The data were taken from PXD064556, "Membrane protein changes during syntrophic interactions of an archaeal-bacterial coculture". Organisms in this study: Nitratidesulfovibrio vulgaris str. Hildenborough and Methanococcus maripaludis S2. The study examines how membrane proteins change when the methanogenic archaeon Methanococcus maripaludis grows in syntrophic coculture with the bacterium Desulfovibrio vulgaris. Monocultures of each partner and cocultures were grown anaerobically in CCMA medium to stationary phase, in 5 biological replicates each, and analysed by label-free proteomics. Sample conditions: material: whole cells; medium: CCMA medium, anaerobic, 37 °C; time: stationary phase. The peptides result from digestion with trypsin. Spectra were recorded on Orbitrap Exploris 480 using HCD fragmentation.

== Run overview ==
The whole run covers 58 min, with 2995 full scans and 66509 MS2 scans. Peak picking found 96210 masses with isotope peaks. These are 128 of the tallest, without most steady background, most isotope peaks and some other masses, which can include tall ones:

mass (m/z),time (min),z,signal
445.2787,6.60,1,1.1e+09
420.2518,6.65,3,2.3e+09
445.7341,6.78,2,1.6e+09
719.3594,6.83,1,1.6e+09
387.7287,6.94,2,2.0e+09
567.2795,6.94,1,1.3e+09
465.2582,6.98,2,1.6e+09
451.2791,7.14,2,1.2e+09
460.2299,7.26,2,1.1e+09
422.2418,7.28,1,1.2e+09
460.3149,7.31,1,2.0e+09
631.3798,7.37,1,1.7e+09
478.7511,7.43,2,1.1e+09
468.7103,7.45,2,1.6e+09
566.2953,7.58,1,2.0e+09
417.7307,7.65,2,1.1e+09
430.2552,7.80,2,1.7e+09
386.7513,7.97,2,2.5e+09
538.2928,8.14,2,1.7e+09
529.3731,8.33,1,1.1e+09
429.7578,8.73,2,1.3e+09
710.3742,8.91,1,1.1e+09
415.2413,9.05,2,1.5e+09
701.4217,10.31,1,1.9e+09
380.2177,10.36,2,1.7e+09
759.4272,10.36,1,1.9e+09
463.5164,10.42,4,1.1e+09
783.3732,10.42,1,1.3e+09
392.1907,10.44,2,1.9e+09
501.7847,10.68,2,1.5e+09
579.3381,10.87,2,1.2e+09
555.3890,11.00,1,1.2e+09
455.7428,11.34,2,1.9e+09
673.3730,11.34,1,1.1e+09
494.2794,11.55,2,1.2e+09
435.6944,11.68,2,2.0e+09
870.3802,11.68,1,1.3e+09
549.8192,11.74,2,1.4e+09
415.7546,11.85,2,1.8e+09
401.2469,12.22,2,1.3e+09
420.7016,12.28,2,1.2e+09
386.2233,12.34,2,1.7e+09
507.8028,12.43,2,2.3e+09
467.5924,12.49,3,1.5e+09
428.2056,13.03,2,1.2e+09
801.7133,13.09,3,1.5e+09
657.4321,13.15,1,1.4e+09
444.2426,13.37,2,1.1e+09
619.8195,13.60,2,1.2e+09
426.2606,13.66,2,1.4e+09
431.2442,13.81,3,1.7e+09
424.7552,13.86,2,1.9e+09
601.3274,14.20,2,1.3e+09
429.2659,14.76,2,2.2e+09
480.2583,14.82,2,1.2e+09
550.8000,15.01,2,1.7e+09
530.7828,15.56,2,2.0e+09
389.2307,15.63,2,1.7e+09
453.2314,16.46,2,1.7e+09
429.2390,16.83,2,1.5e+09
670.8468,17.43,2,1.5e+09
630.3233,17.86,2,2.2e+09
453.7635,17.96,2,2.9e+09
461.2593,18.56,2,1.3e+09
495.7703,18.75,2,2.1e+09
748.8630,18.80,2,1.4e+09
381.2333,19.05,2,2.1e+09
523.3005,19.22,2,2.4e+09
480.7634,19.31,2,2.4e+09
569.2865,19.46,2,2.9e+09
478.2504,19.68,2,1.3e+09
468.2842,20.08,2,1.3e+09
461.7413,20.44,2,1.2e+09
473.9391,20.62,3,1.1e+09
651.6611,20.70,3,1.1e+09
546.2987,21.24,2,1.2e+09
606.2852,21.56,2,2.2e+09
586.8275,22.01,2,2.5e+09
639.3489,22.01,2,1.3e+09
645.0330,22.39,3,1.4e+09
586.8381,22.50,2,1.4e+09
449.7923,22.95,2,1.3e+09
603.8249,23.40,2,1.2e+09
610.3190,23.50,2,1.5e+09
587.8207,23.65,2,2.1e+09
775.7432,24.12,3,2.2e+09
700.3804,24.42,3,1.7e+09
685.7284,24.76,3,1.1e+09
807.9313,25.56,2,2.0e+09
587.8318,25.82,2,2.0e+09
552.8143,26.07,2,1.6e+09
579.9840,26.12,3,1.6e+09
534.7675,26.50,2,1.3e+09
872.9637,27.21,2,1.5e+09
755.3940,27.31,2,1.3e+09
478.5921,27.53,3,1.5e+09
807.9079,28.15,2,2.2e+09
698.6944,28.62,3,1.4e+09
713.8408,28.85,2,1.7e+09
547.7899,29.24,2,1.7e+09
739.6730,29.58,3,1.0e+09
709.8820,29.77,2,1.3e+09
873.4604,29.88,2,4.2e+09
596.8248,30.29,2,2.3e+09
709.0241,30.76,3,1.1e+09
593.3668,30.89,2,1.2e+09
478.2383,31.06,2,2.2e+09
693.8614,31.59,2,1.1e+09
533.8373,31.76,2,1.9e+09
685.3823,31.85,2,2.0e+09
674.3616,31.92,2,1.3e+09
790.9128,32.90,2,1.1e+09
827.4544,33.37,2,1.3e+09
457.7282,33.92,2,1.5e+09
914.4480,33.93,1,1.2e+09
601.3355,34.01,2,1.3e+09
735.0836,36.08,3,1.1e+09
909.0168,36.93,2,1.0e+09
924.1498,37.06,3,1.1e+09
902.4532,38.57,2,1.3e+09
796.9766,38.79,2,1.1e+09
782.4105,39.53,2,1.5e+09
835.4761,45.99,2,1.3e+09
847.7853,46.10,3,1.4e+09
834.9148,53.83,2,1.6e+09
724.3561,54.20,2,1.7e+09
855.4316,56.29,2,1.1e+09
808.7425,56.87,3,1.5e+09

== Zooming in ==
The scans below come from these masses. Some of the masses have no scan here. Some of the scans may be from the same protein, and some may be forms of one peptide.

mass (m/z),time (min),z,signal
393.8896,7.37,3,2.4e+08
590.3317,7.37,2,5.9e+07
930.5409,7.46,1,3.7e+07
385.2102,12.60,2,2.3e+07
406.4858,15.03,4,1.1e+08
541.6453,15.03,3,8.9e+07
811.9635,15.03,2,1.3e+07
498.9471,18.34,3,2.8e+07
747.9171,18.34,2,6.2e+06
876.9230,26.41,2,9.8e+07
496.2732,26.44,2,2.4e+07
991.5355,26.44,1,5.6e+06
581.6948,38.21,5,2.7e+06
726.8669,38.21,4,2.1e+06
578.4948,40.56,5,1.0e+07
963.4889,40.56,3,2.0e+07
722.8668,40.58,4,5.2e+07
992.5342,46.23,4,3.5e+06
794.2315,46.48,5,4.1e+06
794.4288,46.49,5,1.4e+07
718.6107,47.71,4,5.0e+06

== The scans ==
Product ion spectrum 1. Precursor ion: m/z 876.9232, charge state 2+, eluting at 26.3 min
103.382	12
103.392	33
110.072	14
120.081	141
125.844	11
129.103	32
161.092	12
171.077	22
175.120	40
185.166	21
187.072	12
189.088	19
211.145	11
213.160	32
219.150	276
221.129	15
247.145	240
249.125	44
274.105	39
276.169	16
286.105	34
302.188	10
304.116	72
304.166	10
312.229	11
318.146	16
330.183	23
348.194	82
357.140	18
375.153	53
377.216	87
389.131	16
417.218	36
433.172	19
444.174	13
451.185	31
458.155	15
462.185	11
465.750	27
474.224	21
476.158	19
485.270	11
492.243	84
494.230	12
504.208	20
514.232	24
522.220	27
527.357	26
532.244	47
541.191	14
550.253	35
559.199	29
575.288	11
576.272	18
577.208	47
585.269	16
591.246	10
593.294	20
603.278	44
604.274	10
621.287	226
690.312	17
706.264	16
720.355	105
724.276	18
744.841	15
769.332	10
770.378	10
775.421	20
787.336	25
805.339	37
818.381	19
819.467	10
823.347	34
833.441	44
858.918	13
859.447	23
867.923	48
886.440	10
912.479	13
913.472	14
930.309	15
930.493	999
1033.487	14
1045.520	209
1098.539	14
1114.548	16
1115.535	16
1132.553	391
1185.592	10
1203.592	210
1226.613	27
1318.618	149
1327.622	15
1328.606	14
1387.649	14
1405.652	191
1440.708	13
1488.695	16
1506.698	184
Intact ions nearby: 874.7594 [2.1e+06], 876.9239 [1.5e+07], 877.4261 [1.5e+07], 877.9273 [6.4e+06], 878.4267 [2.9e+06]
Top candidate: VFTSDASDPLVEDTTR
Match confidence: 0.99
Could also be: none close
Peak annotations:
- 175.120: y1
- 276.169: y2
- 377.216: y3
- 492.243: y4
- 720.355: y6
- 833.441: y7
- 930.493: y8
- 465.750: y8²⁺
- 1045.520: y9
- 1203.592: y11
- 1318.618: y12
- 1405.652: y13
- 1506.698: y14
- 247.145: b2
- 348.194: b3
- 550.253: b5
- 621.287: b6
- 823.347: b8
- 1033.487: b10
- 1132.553: b11
- 912.479: y8-H2O
- 913.472: y8-NH3
- 1115.535: y10-NH3
- 593.294: y11-H2O²⁺
- 1387.649: y13-H2O
- 1488.695: y14-H2O
- 744.841: y14-H2O²⁺
- 818.381: y15-H2O²⁺
- 330.183: b3-H2O
- 417.218: b4-H2O
- 532.244: b5-H2O
- 603.278: b6-H2O
- 690.312: b7-H2O
- 805.339: b8-H2O
- 1114.548: b11-H2O
- 219.150: a2
- 867.923: precursor-H2O²⁺
- 161.092: internal TS-CO
- 171.077: internal TS-H2O
- 185.166: internal LV-CO
- 187.072: internal DA
- 189.088: internal TS
- 211.145: internal PL
- 213.160: internal LV
- 221.129: internal FT-CO
- 249.125: internal FT
- 274.105: internal SDA
- 286.105: internal TSD-H2O
- 304.116: internal TSD
- 375.153: internal TSDA
- 389.131: internal DASD
- 451.185: internal FTSD
- 120.081: imm. F

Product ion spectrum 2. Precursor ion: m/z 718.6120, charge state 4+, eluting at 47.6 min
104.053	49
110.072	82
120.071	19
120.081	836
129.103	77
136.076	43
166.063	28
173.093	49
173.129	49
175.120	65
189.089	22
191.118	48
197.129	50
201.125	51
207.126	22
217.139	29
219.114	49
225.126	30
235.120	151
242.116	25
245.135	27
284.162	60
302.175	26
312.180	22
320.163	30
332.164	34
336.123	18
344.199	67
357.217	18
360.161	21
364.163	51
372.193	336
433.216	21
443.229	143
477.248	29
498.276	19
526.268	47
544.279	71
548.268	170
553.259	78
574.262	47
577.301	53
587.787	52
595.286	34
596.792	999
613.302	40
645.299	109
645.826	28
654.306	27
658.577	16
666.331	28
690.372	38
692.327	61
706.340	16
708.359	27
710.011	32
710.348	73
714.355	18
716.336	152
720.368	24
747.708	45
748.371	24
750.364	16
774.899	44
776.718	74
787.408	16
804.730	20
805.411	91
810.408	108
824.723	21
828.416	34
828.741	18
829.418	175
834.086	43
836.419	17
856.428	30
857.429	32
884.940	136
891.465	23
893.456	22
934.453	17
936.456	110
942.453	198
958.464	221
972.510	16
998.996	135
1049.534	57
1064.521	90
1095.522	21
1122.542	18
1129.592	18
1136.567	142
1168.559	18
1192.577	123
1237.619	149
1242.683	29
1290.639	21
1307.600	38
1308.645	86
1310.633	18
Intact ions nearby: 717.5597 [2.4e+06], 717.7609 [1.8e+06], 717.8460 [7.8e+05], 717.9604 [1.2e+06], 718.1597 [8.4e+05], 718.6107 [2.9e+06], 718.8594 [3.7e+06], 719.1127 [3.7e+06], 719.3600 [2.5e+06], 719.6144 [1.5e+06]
Top candidate: [Gln->pyro-Glu]-QLFATSLMLDGYLKDPHELAAMMHR
Match confidence: 0.99
Could also be: none close
Peak annotations:
- 175.120: y1
- 312.180: y2
- 574.262: y4
- 645.299: y5
- 716.336: y6
- 829.418: y7
- 958.464: y8
- 320.163: y8³⁺
- 1095.522: y9
- 548.268: y9²⁺
- 1192.577: y10
- 596.792: y10²⁺
- 1307.600: y11
- 654.306: y11²⁺
- 774.899: y13²⁺
- 856.428: y14²⁺
- 884.940: y15²⁺
- 942.453: y16²⁺
- 998.996: y17²⁺
- 666.331: y17³⁺
- 1064.521: y18²⁺
- 710.011: y18³⁺
- 747.708: y19³⁺
- 776.718: y20³⁺
- 834.086: y22³⁺
- 225.126: b2
- 372.193: b3
- 443.229: b4
- 544.279: b5
- 810.408: b22³⁺
- 587.787: y10-H2O²⁺
- 526.268: b5-H2O
- 613.302: b6-H2O
- 857.429: b8-H2O
- 197.129: a2
- 344.199: a3
- 714.355: precursor-NH3⁴⁺
- 173.093: internal AT
- 173.129: internal SL-CO
- 189.089: internal TS
- 191.118: internal FA-CO
- 201.125: internal SL
- 207.126: internal PH-CO
- 217.139: internal LM-CO
- 219.114: internal FA
- 235.120: internal PH
- 245.135: internal LM
- 284.162: internal TSL-H2O
- 302.175: internal TSL
- 332.164: internal SLM
- 336.123: internal DGY
- 357.217: internal LKD
- 360.161: internal MLD
- 364.163: internal PHE
- 433.216: internal TSLM
- 477.248: internal PHEL
- 104.053: imm. M
- 110.072: imm. H
- 120.081: imm. F
- 136.076: imm. Y
- 710.348: y18³⁺ 13C

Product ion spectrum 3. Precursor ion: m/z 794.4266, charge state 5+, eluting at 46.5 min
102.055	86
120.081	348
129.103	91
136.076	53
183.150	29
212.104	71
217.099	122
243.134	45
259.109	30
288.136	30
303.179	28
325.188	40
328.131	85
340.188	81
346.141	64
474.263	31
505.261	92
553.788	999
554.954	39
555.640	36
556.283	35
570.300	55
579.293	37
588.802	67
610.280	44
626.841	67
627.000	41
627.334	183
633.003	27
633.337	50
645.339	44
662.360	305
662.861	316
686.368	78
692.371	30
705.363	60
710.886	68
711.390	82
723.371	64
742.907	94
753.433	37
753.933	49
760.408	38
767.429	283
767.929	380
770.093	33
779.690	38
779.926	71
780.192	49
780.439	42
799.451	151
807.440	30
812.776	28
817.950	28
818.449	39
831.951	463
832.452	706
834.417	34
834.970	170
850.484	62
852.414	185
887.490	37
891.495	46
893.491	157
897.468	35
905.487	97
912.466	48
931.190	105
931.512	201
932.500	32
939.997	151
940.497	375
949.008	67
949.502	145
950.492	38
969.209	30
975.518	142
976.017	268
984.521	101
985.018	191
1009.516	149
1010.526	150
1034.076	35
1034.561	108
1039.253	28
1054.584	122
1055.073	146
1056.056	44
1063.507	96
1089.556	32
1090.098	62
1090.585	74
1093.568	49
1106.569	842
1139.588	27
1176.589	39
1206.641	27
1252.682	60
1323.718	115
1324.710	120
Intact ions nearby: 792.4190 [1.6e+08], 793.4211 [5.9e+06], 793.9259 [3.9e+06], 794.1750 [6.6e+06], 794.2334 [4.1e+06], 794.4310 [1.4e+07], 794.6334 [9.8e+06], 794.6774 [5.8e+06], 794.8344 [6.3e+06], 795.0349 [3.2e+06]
Top candidate: EHLETIEPNLLELEKAPDN[Deamidated]LALLNEIFRPMHSLK
Match confidence: 0.50
Could also be: EHLETIEPNLLELEKAPDNLALLNEIFRPMHSLK at M+1 (0.25)
Peak annotations, taking the likeliest candidate:
- 686.368: y11²⁺
- 742.907: y12²⁺
- 799.451: y13²⁺
- 834.970: y14²⁺
- 891.495: y15²⁺
- 949.008: y16²⁺
- 1055.073: y18²⁺
- 1090.585: y19²⁺
- 770.093: y20³⁺
- 931.512: y24³⁺
- 969.209: y25³⁺
- 610.280: b5
- 723.371: b6
- 852.414: b7
- 1063.507: b9
- 1176.589: b10
- 588.802: b10²⁺
- 645.339: b11²⁺
- 129.103: y1-H2O
- 850.484: y7-H2O
- 940.497: y16-NH3²⁺
- 705.363: b6-H2O
- 102.055: a1
- 325.188: internal PNL
- 340.188: internal IEP
- 120.081: imm. F
- 949.502: y16²⁺ 13C

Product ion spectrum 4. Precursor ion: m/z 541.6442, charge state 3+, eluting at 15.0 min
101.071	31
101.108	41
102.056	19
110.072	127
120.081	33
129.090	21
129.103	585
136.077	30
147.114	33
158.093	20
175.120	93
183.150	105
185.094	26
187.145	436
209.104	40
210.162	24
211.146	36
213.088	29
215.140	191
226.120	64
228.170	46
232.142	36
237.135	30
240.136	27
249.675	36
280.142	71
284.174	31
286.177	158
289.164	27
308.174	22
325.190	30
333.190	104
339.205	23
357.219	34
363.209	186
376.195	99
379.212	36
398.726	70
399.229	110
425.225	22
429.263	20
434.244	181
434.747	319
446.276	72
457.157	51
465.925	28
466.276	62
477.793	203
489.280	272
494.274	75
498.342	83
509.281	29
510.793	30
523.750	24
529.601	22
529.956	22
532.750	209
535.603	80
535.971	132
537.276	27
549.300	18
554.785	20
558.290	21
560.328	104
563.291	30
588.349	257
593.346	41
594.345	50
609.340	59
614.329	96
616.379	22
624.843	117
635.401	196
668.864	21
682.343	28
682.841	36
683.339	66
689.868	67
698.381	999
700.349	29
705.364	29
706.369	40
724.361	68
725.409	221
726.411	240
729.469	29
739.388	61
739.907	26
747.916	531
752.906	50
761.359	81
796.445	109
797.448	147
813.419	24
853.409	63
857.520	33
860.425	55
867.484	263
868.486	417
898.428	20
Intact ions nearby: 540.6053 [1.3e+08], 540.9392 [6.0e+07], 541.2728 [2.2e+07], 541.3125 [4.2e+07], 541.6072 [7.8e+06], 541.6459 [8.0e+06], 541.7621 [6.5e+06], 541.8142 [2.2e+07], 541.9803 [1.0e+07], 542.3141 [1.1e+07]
Top candidate: KVFEVNRDHPILR
Match confidence: 0.99
Could also be: none close
Peak annotations:
- 175.120: y1
- 498.342: y4
- 249.675: y4²⁺
- 635.401: y5
- 510.793: y8²⁺
- 560.328: y9²⁺
- 624.843: y10²⁺
- 698.381: y11²⁺
- 465.925: y11³⁺
- 747.916: y12²⁺
- 228.170: b2
- 563.291: b9²⁺
- 158.093: y1-NH3
- 689.868: y11-NH3²⁺
- 210.162: b2-H2O
- 211.146: b2-NH3
- 554.785: b9-NH3²⁺
- 101.108: a1
- 535.971: precursor-NH3³⁺
- 102.056: imm. E
- 110.072: imm. H
- 120.081: imm. F
Probably co-isolated: TIAAHVLSGGR/2 at m/z 541.31, with b2 215.140, y2 232.142, b3 286.177, y3 289.164, y4 376.195, y5 489.280, b5 494.274, y6 588.349, b6 593.346, y7 725.409, y8 796.445, y9 867.484

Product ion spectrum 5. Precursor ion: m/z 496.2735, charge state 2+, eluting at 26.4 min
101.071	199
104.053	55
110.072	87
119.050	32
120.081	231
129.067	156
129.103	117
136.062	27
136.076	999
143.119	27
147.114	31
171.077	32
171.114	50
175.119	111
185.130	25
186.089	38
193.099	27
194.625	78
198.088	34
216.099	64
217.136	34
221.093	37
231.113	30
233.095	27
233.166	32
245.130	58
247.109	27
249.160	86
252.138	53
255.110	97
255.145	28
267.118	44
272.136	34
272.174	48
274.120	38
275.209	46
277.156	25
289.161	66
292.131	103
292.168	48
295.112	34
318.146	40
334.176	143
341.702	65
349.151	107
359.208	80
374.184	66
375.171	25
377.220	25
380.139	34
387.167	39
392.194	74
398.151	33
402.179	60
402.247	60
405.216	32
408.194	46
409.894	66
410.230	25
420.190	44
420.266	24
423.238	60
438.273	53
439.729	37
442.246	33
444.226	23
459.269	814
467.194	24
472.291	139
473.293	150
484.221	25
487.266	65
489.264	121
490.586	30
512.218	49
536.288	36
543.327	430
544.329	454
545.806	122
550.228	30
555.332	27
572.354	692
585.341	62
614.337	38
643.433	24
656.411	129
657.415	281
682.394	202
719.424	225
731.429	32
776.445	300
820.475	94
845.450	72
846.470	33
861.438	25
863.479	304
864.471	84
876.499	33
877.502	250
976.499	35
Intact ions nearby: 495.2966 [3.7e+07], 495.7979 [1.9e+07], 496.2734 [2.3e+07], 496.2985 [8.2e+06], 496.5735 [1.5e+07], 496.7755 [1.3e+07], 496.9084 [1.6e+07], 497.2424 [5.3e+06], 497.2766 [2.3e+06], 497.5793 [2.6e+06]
Top candidate: GASGFLGLNR
Match confidence: 0.99
Could also be: none close
Peak annotations:
- 175.119: y1
- 289.161: y2
- 402.247: y3
- 459.269: y4
- 572.354: y5
- 719.424: y6
- 776.445: y7
- 863.479: y8
- 129.067: b2
- 216.099: b3
- 420.190: b5
- 272.136: y2-NH3
- 442.246: y4-NH3
- 555.332: y5-NH3
- 423.238: y8-H2O²⁺
- 198.088: b3-H2O
- 255.110: b4-H2O
- 402.179: b5-H2O
- 101.071: a2
- 392.194: a5
- 487.266: precursor-H2O²⁺
- 274.120: internal SGF-H2O
- 292.131: internal SGF
- 405.216: internal SGFL
- 120.081: imm. F
Probably co-isolated: YGQYMYPFYKK/3 at m/z 496.58, with y1 147.114, b2 221.093, y2 275.209, b3 349.151, y3 438.273, b4 512.218, y4 585.341, y5 682.394, y7 976.499

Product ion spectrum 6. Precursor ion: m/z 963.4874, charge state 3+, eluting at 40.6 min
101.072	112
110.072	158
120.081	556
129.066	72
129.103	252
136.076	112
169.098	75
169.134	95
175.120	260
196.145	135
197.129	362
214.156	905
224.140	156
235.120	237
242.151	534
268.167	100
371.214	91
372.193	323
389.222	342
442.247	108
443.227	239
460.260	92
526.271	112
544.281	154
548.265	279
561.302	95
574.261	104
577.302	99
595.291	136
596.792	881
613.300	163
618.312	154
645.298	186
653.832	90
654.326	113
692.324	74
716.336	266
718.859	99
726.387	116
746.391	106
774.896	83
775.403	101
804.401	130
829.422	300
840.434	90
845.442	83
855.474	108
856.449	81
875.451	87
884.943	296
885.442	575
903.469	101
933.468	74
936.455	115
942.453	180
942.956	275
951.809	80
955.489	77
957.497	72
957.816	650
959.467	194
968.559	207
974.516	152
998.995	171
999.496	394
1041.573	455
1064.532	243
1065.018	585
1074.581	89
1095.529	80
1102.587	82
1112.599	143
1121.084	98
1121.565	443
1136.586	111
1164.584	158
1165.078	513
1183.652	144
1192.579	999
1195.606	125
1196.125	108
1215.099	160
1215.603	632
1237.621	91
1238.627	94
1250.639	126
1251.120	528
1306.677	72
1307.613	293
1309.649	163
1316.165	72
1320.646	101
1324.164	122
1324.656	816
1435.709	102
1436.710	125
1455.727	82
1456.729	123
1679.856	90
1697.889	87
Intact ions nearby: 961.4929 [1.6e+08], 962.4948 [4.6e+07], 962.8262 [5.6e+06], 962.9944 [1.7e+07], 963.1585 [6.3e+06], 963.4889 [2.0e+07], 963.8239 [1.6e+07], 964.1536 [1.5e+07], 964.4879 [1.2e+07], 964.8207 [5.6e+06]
Relative to scan 2, the neutral mass is about 17.02 Da heavier. Recurring here: scan 2's y9²⁺, y10, y10²⁺, y11, y13²⁺, y15²⁺, y16²⁺ and y17²⁺. Shifted by that mass: that scan's b2 to 242.151, b3 to 389.222, b4 to 460.260, b5 to 561.302.
Top candidate: QLFATSLMLDGYLKDPHELAAMMHR
Match confidence: 0.99
Could also be: none close
Peak annotations:
- 175.120: y1
- 443.227: y3
- 574.261: y4
- 645.298: y5
- 716.336: y6
- 829.422: y7
- 1095.529: y9
- 548.265: y9²⁺
- 1192.579: y10
- 596.792: y10²⁺
- 1307.613: y11
- 1435.709: y12
- 774.896: y13²⁺
- 884.943: y15²⁺
- 942.453: y16²⁺
- 998.995: y17²⁺
- 1164.584: y20²⁺
- 1215.099: y21²⁺
- 1324.164: y23²⁺
- 242.151: b2
- 389.222: b3
- 460.260: b4
- 561.302: b5
- 224.140: b2-H2O
- 371.214: b3-H2O
- 372.193: b3-NH3
- 442.247: b4-H2O
- 544.281: b5-NH3
- 1436.710: b13-NH3
- 1679.856: b15-NH3
- 840.434: b15-NH3²⁺
- 101.072: a1
- 214.156: a2
- 957.816: precursor-NH3³⁺
- 235.120: internal PH
- 110.072: imm. H
- 120.081: imm. F
- 136.076: imm. Y
- 775.403: y13²⁺ 13C
- 885.442: y15²⁺ 13C
- 942.956: y16²⁺ 13C
- 999.496: y17²⁺ 13C

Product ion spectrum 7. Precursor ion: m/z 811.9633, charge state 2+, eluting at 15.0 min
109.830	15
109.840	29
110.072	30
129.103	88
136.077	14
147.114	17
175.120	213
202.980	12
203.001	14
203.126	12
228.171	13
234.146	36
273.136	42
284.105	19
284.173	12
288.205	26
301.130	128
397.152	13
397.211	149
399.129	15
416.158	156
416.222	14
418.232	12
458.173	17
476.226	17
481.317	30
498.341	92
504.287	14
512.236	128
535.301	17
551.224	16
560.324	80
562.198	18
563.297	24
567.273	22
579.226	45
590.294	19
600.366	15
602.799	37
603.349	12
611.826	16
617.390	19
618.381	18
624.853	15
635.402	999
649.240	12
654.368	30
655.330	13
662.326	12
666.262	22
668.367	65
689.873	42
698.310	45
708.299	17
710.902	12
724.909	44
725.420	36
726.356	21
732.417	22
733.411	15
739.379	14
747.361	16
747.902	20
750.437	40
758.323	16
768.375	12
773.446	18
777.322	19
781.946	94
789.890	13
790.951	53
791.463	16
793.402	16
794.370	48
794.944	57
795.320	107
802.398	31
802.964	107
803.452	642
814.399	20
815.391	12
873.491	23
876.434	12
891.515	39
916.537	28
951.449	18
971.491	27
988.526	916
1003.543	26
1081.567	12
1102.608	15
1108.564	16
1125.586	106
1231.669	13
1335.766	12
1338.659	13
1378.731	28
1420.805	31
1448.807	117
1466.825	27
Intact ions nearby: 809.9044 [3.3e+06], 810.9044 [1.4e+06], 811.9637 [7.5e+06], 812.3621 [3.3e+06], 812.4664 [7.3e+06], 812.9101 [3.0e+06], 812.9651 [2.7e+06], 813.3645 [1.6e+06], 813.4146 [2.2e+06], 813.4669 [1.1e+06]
Same neutral mass as scan 4, at another charge and at about the same time. The peaks in common include that scan's b2, b9²⁺, y1, y4, y5, y9²⁺, y10²⁺ and y12²⁺.
Top candidate: KVFEVNRDHPILR
Match confidence: 0.99
Could also be: none close
Peak annotations:
- 175.120: y1
- 288.205: y2
- 498.341: y4
- 635.402: y5
- 750.437: y6
- 560.324: y9²⁺
- 624.853: y10²⁺
- 747.902: y12²⁺
- 228.171: b2
- 504.287: b4
- 603.349: b5
- 873.491: b7
- 988.526: b8
- 1125.586: b9
- 563.297: b9²⁺
- 611.826: b10²⁺
- 668.367: b11²⁺
- 1448.807: b12
- 724.909: b12²⁺
- 481.317: y4-NH3
- 618.381: y5-NH3
- 732.417: y6-H2O
- 733.411: y6-NH3
- 1003.543: y8-NH3
- 1102.608: y9-NH3
- 1231.669: y10-NH3
- 1378.731: y11-NH3
- 689.873: y11-NH3²⁺
- 971.491: b8-NH3
- 1108.564: b9-NH3
- 1420.805: a12
- 802.964: precursor-H2O²⁺
- 803.452: precursor-NH3²⁺
- 110.072: imm. H

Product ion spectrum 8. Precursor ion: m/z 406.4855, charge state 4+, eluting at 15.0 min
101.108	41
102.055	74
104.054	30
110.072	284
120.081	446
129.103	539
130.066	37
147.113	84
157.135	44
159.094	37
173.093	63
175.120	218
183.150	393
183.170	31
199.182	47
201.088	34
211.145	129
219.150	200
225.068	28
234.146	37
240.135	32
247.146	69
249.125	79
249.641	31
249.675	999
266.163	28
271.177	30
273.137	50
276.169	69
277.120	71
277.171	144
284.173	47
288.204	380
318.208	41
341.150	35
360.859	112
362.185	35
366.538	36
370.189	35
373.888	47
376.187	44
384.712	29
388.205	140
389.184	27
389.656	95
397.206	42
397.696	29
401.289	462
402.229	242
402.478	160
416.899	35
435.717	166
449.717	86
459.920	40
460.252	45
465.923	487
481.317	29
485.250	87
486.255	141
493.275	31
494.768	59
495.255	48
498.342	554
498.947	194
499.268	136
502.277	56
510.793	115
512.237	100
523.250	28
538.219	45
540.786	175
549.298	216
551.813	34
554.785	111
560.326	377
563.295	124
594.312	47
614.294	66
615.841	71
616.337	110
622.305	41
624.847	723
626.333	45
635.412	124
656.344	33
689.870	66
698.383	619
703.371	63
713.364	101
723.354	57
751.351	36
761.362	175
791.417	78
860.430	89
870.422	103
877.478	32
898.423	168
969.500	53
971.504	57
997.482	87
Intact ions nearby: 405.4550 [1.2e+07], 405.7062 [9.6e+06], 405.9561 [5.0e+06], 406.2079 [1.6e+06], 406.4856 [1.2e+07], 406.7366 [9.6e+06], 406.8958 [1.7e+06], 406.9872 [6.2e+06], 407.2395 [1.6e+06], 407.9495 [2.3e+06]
Same neutral mass as scan 7, in a different charge state and at about the same time. Recurring here: that scan's b9²⁺, y1, y2, y4, y9²⁺ and y10²⁺.
Top candidate: KVFEVNRDHPILR
Match confidence: 0.99
Could also be: none close
Peak annotations:
- 175.120: y1
- 288.204: y2
- 401.289: y3
- 498.342: y4
- 249.675: y4²⁺
- 318.208: y5²⁺
- 510.793: y8²⁺
- 560.326: y9²⁺
- 373.888: y9³⁺
- 624.847: y10²⁺
- 416.899: y10³⁺
- 698.383: y11²⁺
- 465.923: y11³⁺
- 498.947: y12³⁺
- 494.768: b8²⁺
- 563.295: b9²⁺
- 271.177: y2-NH3
- 481.317: y4-NH3
- 502.277: y8-NH3²⁺
- 551.813: y9-NH3²⁺
- 615.841: y10-H2O²⁺
- 616.337: y10-NH3²⁺
- 689.870: y11-NH3²⁺
- 211.145: b2-NH3
- 971.504: b8-NH3
- 486.255: b8-NH3²⁺
- 554.785: b9-NH3²⁺
- 101.108: a1
- 402.229: precursor-NH3⁴⁺
- 219.150: internal VF-CO
- 247.146: internal VF
- 249.125: internal FE-CO
- 277.120: internal FE
- 376.187: internal VFE
- 485.250: internal VNRD
- 499.268: internal EVNR
- 102.055: imm. E
- 110.072: imm. H
- 120.081: imm. F
- 402.478: precursor-NH3⁴⁺ 13C

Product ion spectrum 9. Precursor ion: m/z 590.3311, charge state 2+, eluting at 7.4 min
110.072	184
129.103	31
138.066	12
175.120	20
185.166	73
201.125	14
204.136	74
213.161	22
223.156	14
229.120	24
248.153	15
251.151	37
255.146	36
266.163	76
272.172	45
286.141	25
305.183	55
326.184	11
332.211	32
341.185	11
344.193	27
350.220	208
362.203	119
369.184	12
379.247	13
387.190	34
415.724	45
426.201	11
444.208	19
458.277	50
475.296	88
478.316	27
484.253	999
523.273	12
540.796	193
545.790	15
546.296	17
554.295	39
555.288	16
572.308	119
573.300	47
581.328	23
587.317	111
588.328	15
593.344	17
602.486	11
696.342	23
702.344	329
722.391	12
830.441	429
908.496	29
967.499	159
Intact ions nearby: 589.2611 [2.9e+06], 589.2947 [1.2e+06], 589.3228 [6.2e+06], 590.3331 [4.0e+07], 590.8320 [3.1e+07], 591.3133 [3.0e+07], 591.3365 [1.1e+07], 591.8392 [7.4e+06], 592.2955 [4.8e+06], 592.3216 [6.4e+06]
Top candidate: VLHKDESVPR
Match confidence: 0.99
Could also be: none close
Peak annotations:
- 175.120: y1
- 272.172: y2
- 458.277: y4
- 587.317: y5
- 702.344: y6
- 830.441: y7
- 415.724: y7²⁺
- 967.499: y8
- 484.253: y8²⁺
- 540.796: y9²⁺
- 213.161: b2
- 350.220: b3
- 478.316: b4
- 593.344: b5
- 722.391: b6
- 908.496: b8
- 255.146: y2-NH3
- 332.211: b3-H2O
- 185.166: a2
- 581.328: precursor-H2O²⁺
- 223.156: internal LH-CO
- 251.151: internal LH
- 266.163: internal HK
- 379.247: internal LHK
- 110.072: imm. H

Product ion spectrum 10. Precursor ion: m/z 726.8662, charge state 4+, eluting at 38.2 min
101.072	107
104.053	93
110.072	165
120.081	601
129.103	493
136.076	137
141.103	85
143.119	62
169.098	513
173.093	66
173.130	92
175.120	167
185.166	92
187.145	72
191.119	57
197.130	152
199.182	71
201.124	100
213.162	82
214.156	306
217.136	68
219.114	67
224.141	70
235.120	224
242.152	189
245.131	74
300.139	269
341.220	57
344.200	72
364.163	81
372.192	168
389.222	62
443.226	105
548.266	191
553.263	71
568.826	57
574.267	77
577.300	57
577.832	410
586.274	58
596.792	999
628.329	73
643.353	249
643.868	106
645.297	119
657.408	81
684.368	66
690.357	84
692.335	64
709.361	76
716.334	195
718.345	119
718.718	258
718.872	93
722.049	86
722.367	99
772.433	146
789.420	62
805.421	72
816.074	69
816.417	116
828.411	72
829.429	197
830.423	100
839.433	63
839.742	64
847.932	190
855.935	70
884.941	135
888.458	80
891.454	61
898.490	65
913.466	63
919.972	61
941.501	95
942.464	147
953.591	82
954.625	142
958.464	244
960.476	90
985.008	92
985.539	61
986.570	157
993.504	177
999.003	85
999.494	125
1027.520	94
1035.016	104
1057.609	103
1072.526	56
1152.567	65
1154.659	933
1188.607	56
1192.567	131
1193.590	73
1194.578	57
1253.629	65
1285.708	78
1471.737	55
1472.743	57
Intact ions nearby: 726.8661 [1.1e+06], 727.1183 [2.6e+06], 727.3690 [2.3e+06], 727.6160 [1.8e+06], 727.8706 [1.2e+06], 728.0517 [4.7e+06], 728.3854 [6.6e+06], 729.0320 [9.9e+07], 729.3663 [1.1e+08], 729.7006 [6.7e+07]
Compared with scan 6, the neutral mass is about 16.00 Da heavier. Recurring here: scan 6's y6, y7, y9²⁺, y10, y10²⁺, y15²⁺, y16²⁺ and y17²⁺.
Top candidate: QLFATSLM[Oxidation]LDGYLKDPHELAAMMHR
Match confidence: 0.99
Could also be: none close
Peak annotations:
- 175.120: y1
- 443.226: y3
- 574.267: y4
- 645.297: y5
- 716.334: y6
- 829.429: y7
- 958.464: y8
- 548.266: y9²⁺
- 1192.567: y10
- 596.792: y10²⁺
- 718.345: y12²⁺
- 884.941: y15²⁺
- 942.464: y16²⁺
- 999.003: y17²⁺
- 1072.526: y18²⁺
- 242.152: b2
- 389.222: b3
- 1193.590: b11
- 709.361: y12-H2O²⁺
- 224.141: b2-H2O
- 372.192: b3-NH3
- 847.932: b15-H2O²⁺
- 101.072: a1
- 214.156: a2
- 722.367: precursor-H2O⁴⁺
- 364.163: internal PHE
- 104.053: imm. M
- 110.072: imm. H
- 120.081: imm. F
- 136.076: imm. Y

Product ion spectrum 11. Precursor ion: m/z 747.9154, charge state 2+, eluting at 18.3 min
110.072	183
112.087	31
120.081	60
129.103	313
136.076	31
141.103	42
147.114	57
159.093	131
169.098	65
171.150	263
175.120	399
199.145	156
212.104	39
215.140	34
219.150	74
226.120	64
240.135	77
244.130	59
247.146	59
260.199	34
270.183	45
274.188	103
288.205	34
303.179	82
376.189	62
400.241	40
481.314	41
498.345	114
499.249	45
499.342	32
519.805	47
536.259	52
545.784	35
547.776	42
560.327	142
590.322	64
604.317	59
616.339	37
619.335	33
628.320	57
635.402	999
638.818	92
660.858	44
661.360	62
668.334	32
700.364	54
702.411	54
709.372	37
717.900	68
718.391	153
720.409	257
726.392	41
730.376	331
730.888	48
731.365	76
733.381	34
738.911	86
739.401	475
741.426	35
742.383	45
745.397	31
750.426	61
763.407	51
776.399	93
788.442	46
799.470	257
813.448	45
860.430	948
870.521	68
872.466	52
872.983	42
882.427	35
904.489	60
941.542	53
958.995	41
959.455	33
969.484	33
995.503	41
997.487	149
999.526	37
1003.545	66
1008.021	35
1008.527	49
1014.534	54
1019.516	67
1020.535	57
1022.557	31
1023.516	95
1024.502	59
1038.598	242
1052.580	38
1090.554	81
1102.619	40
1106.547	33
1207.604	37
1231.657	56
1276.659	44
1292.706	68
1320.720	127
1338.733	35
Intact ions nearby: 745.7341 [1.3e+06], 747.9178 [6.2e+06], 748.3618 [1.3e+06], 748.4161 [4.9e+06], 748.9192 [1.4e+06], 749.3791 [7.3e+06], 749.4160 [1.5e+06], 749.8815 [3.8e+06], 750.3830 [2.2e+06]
Relative to scan 4, the neutral mass is about 128.09 Da lighter. The peaks in common include that scan's y1, y4, y5 and y9²⁺. Moved by the same mass, divided by the ion's charge: that scan's b9²⁺ to 499.249 (b8²⁺ here).
Top candidate: VFEVNRDHPILR
Match confidence: 0.99
Could also be: none close
Peak annotations:
- 175.120: y1
- 288.205: y2
- 498.345: y4
- 635.402: y5
- 750.426: y6
- 560.327: y9²⁺
- 247.146: b2
- 376.189: b3
- 745.397: b6
- 860.430: b7
- 997.487: b8
- 499.249: b8²⁺
- 547.776: b9²⁺
- 604.317: b10²⁺
- 1320.720: b11
- 660.858: b11²⁺
- 481.314: y4-NH3
- 1003.545: y8-NH3
- 1102.619: y9-NH3
- 1231.657: y10-NH3
- 616.339: y10-NH3²⁺
- 219.150: a2
- 738.911: precursor-H2O²⁺
- 739.401: precursor-NH3²⁺
- 110.072: imm. H
- 112.087: imm. R-NH3
- 120.081: imm. F
- 661.360: b11²⁺ 13C
Probably co-isolated: SMWADKGENSLTR/2 at m/z 747.86, with y7 776.399, y8 904.489, y9 1019.516, y10 1090.554

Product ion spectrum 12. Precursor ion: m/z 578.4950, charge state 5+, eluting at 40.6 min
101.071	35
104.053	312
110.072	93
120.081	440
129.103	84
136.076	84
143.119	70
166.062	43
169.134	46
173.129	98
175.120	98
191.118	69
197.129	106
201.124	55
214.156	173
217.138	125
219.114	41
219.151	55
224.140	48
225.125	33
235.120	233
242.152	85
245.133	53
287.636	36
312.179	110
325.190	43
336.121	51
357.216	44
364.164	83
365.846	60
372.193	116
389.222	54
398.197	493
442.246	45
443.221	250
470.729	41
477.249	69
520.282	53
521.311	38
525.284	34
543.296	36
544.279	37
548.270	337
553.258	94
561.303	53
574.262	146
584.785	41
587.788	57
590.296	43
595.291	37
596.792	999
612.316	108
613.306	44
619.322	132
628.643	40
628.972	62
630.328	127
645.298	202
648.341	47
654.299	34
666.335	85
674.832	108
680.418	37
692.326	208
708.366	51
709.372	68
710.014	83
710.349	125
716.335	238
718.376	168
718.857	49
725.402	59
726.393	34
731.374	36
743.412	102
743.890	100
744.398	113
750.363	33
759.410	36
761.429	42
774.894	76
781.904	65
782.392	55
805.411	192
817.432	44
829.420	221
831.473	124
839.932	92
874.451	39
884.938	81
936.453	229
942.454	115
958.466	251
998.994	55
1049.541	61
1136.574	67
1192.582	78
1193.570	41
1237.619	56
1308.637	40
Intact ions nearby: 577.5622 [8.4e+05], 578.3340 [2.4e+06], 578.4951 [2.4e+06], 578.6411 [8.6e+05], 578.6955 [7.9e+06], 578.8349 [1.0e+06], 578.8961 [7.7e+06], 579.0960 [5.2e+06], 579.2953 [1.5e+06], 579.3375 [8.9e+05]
The same neutral mass as scan 6, at another charge and at about the same time. Shared peaks include scan 6's y7, y9²⁺, y10, y10²⁺, y13²⁺, y15²⁺, y16²⁺ and y17²⁺.
Top candidate: QLFATSLMLDGYLKDPHELAAMMHR
Match confidence: 0.99
Could also be: none close
Peak annotations:
- 175.120: y1
- 312.179: y2
- 443.221: y3
- 574.262: y4
- 287.636: y4²⁺
- 645.298: y5
- 716.335: y6
- 829.420: y7
- 958.466: y8
- 548.270: y9²⁺
- 365.846: y9³⁺
- 1192.582: y10
- 596.792: y10²⁺
- 398.197: y10³⁺
- 654.299: y11²⁺
- 774.894: y13²⁺
- 884.938: y15²⁺
- 590.296: y15³⁺
- 942.454: y16²⁺
- 628.643: y16³⁺
- 998.994: y17²⁺
- 666.335: y17³⁺
- 710.014: y18³⁺
- 242.152: b2
- 389.222: b3
- 561.303: b5
- 648.341: b6
- 761.429: b7
- 470.729: y8-H2O²⁺
- 587.788: y10-H2O²⁺
- 224.140: b2-H2O
- 225.125: b2-NH3
- 372.193: b3-NH3
- 442.246: b4-H2O
- 543.296: b5-H2O
- 544.279: b5-NH3
- 630.328: b6-H2O
- 743.412: b7-H2O
- 744.398: b7-NH3
- 874.451: b8-H2O
- 839.932: b15-H2O²⁺
- 101.071: a1
- 214.156: a2
- 173.129: internal SL-CO
- 191.118: internal FA-CO
- 201.124: internal SL
- 217.138: internal LM-CO
- 219.114: internal FA
- 235.120: internal PH
- 245.133: internal LM
- 336.121: internal DGY
- 357.216: internal LKD
- 364.164: internal PHE
- 477.249: internal PHEL
- 520.282: internal YLKD
- 619.322: internal PHELAA
- 104.053: imm. M
- 110.072: imm. H
- 120.081: imm. F
- 136.076: imm. Y
- 628.972: y16³⁺ 13C
- 710.349: y18³⁺ 13C

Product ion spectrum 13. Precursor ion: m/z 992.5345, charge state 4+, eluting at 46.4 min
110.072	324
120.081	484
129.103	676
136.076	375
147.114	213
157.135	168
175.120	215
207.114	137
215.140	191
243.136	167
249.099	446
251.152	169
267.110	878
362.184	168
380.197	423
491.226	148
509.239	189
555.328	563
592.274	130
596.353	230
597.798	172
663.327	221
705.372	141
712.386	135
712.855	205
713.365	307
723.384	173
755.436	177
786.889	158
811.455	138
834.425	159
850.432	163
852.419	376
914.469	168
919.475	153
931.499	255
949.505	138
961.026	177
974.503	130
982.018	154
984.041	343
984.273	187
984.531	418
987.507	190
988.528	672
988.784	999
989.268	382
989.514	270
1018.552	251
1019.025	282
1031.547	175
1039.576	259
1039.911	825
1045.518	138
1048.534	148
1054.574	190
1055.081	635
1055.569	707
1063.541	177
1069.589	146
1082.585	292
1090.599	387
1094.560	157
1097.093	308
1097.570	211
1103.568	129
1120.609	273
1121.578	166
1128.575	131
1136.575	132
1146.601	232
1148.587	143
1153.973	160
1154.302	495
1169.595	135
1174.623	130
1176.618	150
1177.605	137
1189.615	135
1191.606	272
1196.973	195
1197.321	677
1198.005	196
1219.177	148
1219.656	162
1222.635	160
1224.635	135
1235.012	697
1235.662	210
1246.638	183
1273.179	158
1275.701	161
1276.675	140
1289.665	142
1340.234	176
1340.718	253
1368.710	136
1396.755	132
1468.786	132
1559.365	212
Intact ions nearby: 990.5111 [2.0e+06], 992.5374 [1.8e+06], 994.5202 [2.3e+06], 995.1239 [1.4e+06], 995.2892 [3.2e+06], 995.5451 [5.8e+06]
Top candidate: EHLETIEPNLLELEKAPDNLALLNEIFRPMHSLK
Match confidence: 0.90
Could also be: none close
Peak annotations:
- 147.114: y1
- 712.386: y6
- 1054.574: y18²⁺
- 267.110: b2
- 380.197: b3
- 509.239: b4
- 362.184: b6²⁺
- 852.419: b7
- 1289.665: b11
- 129.103: y1-H2O
- 249.099: b2-H2O
- 491.226: b4-H2O
- 592.274: b5-H2O
- 705.372: b6-H2O
- 1176.618: b21-H2O²⁺
- 110.072: imm. H
- 120.081: imm. F

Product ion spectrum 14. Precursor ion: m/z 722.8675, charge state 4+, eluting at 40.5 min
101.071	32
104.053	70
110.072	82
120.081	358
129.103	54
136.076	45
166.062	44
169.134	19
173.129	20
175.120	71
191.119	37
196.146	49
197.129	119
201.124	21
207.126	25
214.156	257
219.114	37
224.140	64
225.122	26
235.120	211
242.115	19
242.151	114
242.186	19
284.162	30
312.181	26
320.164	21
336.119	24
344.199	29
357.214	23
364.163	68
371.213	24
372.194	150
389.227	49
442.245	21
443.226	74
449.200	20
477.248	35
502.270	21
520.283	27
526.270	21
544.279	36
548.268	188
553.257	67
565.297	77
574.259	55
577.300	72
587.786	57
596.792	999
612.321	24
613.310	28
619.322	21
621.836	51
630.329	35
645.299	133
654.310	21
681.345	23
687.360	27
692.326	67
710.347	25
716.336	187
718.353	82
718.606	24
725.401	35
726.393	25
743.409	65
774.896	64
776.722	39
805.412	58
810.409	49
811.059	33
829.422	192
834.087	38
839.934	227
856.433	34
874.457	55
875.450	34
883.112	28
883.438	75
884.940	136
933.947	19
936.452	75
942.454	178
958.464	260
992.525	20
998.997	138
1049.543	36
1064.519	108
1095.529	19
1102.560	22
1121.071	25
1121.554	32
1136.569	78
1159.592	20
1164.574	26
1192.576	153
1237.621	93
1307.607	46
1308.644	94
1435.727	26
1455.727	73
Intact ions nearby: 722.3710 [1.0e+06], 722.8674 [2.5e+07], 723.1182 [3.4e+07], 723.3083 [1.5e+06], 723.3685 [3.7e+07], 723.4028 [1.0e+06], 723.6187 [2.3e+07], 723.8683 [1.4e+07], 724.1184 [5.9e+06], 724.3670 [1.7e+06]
Same neutral mass as scan 6, in a different charge state and at about the same time. Recurring here: that scan's y10, y10²⁺, y11, y13²⁺, y15²⁺, y16²⁺, y17²⁺ and y20²⁺.
Top candidate: QLFATSLMLDGYLKDPHELAAMMHR
Match confidence: 0.99
Could also be: none close
Peak annotations:
- 175.120: y1
- 312.181: y2
- 443.226: y3
- 574.259: y4
- 645.299: y5
- 716.336: y6
- 829.422: y7
- 958.464: y8
- 320.164: y8³⁺
- 1095.529: y9
- 548.268: y9²⁺
- 1192.576: y10
- 596.792: y10²⁺
- 1307.607: y11
- 654.310: y11²⁺
- 718.353: y12²⁺
- 774.896: y13²⁺
- 856.433: y14²⁺
- 884.940: y15²⁺
- 942.454: y16²⁺
- 998.997: y17²⁺
- 1064.519: y18²⁺
- 1121.071: y19²⁺
- 1164.574: y20²⁺
- 776.722: y20³⁺
- 810.409: y21³⁺
- 834.087: y22³⁺
- 883.112: y23³⁺
- 242.151: b2
- 389.227: b3
- 687.360: b18³⁺
- 587.786: y10-H2O²⁺
- 933.947: y16-NH3²⁺
- 224.140: b2-H2O
- 225.122: b2-NH3
- 371.213: b3-H2O
- 372.194: b3-NH3
- 442.245: b4-H2O
- 544.279: b5-NH3
- 630.329: b6-H2O
- 743.409: b7-H2O
- 874.457: b8-H2O
- 875.450: b8-NH3
- 1102.560: b10-H2O
- 1159.592: b11-H2O
- 1435.727: b13-H2O
- 839.934: b15-H2O²⁺
- 101.071: a1
- 214.156: a2
- 718.606: precursor-NH3⁴⁺
- 173.129: internal SL-CO
- 191.119: internal FA-CO
- 201.124: internal SL
- 207.126: internal PH-CO
- 219.114: internal FA
- 235.120: internal PH
- 242.186: internal LK
- 336.119: internal DGY
- 357.214: internal LKD
- 364.163: internal PHE
- 477.248: internal PHEL
- 520.283: internal YLKD
- 619.322: internal PHELAA
- 104.053: imm. M
- 110.072: imm. H
- 120.081: imm. F
- 136.076: imm. Y

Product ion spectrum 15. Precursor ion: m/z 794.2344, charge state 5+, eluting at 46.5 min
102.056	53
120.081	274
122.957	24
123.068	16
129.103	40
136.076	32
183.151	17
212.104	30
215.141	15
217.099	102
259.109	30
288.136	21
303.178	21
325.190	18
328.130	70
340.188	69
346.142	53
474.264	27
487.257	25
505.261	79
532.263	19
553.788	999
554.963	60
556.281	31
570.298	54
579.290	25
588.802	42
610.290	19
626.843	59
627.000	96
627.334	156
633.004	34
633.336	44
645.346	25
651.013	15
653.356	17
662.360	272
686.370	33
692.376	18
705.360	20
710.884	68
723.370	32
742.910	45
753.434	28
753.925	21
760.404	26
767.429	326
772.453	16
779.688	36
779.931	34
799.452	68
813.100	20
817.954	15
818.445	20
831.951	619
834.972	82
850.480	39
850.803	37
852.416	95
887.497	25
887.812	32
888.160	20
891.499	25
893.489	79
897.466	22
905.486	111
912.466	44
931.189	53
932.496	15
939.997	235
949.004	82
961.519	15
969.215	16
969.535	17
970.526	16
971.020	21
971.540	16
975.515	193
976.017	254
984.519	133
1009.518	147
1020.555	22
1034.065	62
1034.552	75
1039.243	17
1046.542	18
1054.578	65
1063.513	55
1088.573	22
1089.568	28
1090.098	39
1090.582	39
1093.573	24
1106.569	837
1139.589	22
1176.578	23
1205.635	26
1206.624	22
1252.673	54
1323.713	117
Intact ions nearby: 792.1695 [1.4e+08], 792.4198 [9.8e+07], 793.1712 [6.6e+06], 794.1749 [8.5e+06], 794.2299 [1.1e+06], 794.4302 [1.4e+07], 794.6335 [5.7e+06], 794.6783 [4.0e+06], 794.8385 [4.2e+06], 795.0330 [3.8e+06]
Top candidate: EHLETIEPNLLELEKAPDNLALLNEIFRPMHSLK
Match confidence: 0.90
Could also be: none close
Peak annotations:
- 686.370: y11²⁺
- 742.910: y12²⁺
- 799.452: y13²⁺
- 834.972: y14²⁺
- 1054.578: y18²⁺
- 1090.098: y19²⁺
- 850.480: y22³⁺
- 893.489: y23³⁺
- 931.189: y24³⁺
- 1039.243: y27³⁺
- 610.290: b5
- 723.370: b6
- 852.416: b7
- 1063.513: b9
- 532.263: b9²⁺
- 588.802: b10²⁺
- 645.346: b11²⁺
- 129.103: y1-H2O
- 705.360: b6-H2O
- 102.056: a1
- 120.081: imm. F

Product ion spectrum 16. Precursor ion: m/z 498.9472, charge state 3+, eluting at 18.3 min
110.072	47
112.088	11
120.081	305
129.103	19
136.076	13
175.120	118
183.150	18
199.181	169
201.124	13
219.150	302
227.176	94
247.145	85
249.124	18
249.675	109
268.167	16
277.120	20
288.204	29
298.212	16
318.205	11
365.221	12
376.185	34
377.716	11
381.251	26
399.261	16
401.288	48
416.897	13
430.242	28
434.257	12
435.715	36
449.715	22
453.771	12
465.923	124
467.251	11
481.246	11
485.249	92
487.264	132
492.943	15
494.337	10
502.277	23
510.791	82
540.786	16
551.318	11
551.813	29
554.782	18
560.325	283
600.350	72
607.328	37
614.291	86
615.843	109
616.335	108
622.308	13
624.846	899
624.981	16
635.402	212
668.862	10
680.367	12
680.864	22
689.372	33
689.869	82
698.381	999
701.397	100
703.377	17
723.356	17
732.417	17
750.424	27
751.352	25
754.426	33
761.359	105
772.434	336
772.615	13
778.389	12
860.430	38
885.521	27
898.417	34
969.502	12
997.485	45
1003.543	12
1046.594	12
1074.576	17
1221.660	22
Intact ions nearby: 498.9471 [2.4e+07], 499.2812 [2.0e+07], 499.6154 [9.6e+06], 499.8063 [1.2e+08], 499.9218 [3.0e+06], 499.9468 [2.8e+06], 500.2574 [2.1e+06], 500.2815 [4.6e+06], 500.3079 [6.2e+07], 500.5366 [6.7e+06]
The same neutral mass as scan 11, in a different charge state and at about the same time. The peaks in common include that scan's b3, b7, b8, y1, y2, y5, y6 and y9²⁺.
Top candidate: VFEVNRDHPILR
Match confidence: 0.99
Could also be: none close
Peak annotations:
- 175.120: y1
- 288.204: y2
- 401.288: y3
- 249.675: y4²⁺
- 635.402: y5
- 318.205: y5²⁺
- 750.424: y6
- 453.771: y7²⁺
- 510.791: y8²⁺
- 560.325: y9²⁺
- 624.846: y10²⁺
- 698.381: y11²⁺
- 465.923: y11³⁺
- 247.145: b2
- 376.185: b3
- 860.430: b7
- 997.485: b8
- 732.417: y6-H2O
- 1003.543: y8-NH3
- 502.277: y8-NH3²⁺
- 551.318: y9-H2O²⁺
- 551.813: y9-NH3²⁺
- 615.843: y10-H2O²⁺
- 616.335: y10-NH3²⁺
- 689.372: y11-H2O²⁺
- 689.869: y11-NH3²⁺
- 219.150: a2
- 492.943: precursor-H2O³⁺
- 249.124: internal FE-CO
- 277.120: internal FE
- 485.249: internal VNRD
- 110.072: imm. H
- 112.088: imm. R-NH3
- 120.081: imm. F
Probably co-isolated: IIATIGPASR/2 at m/z 499.81, with b2 227.176, b3 298.212, b4 399.261, y4 430.242, y5 487.264, y6 600.350, y7 701.397, y8 772.434, y9 885.521

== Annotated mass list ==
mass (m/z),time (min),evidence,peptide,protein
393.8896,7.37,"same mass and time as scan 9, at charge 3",VLHKDESVPR,htpG
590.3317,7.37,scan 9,VLHKDESVPR,htpG
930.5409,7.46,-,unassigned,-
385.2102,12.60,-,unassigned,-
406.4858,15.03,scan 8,KVFEVNRDHPILR,htpG
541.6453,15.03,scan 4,KVFEVNRDHPILR,htpG
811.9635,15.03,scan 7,KVFEVNRDHPILR,htpG
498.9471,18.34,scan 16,VFEVNRDHPILR,htpG
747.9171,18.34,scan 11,VFEVNRDHPILR,htpG
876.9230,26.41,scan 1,VFTSDASDPLVEDTTR,htpG
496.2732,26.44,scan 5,GASGFLGLNR,cheA-3
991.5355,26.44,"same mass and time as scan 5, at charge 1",GASGFLGLNR,cheA-3
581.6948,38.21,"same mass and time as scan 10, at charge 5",QLFATSLM[Oxidation]LDGYLKDPHELAAMMHR,htpG
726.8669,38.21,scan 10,QLFATSLM[Oxidation]LDGYLKDPHELAAMMHR,htpG
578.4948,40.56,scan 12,QLFATSLMLDGYLKDPHELAAMMHR,htpG
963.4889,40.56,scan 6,QLFATSLMLDGYLKDPHELAAMMHR,htpG
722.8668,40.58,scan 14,QLFATSLMLDGYLKDPHELAAMMHR,htpG
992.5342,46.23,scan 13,EHLETIEPNLLELEKAPDNLALLNEIFRPMHSLK,cheA-3
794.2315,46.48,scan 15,EHLETIEPNLLELEKAPDNLALLNEIFRPMHSLK,cheA-3
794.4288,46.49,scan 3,EHLETIEPNLLELEKAPDN[Deamidated]LALLNEIFRPMHSLK (uncertain),"cheA-3, if the peptide is right"
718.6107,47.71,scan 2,[Gln->pyro-Glu]-QLFATSLMLDGYLKDPHELAAMMHR,htpG

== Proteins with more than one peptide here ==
- Scans 1, 2, 4, 6, 7, 8, 9, 10, 11, 12, 14 and 16: 5 peptides of Chaperone protein HtpG (htpG, Q728G0, Nitratidesulfovibrio vulgaris). These scans cover residues 555-577 and 582-622 of its 637 residues.
- Scans 5, 13 and 15: 2 peptides of Chemotaxis protein CheA (cheA-3, Q72AC5, Nitratidesulfovibrio vulgaris). These scans cover residues 20-63 of its 1089 residues. Scan 3 may belong here too.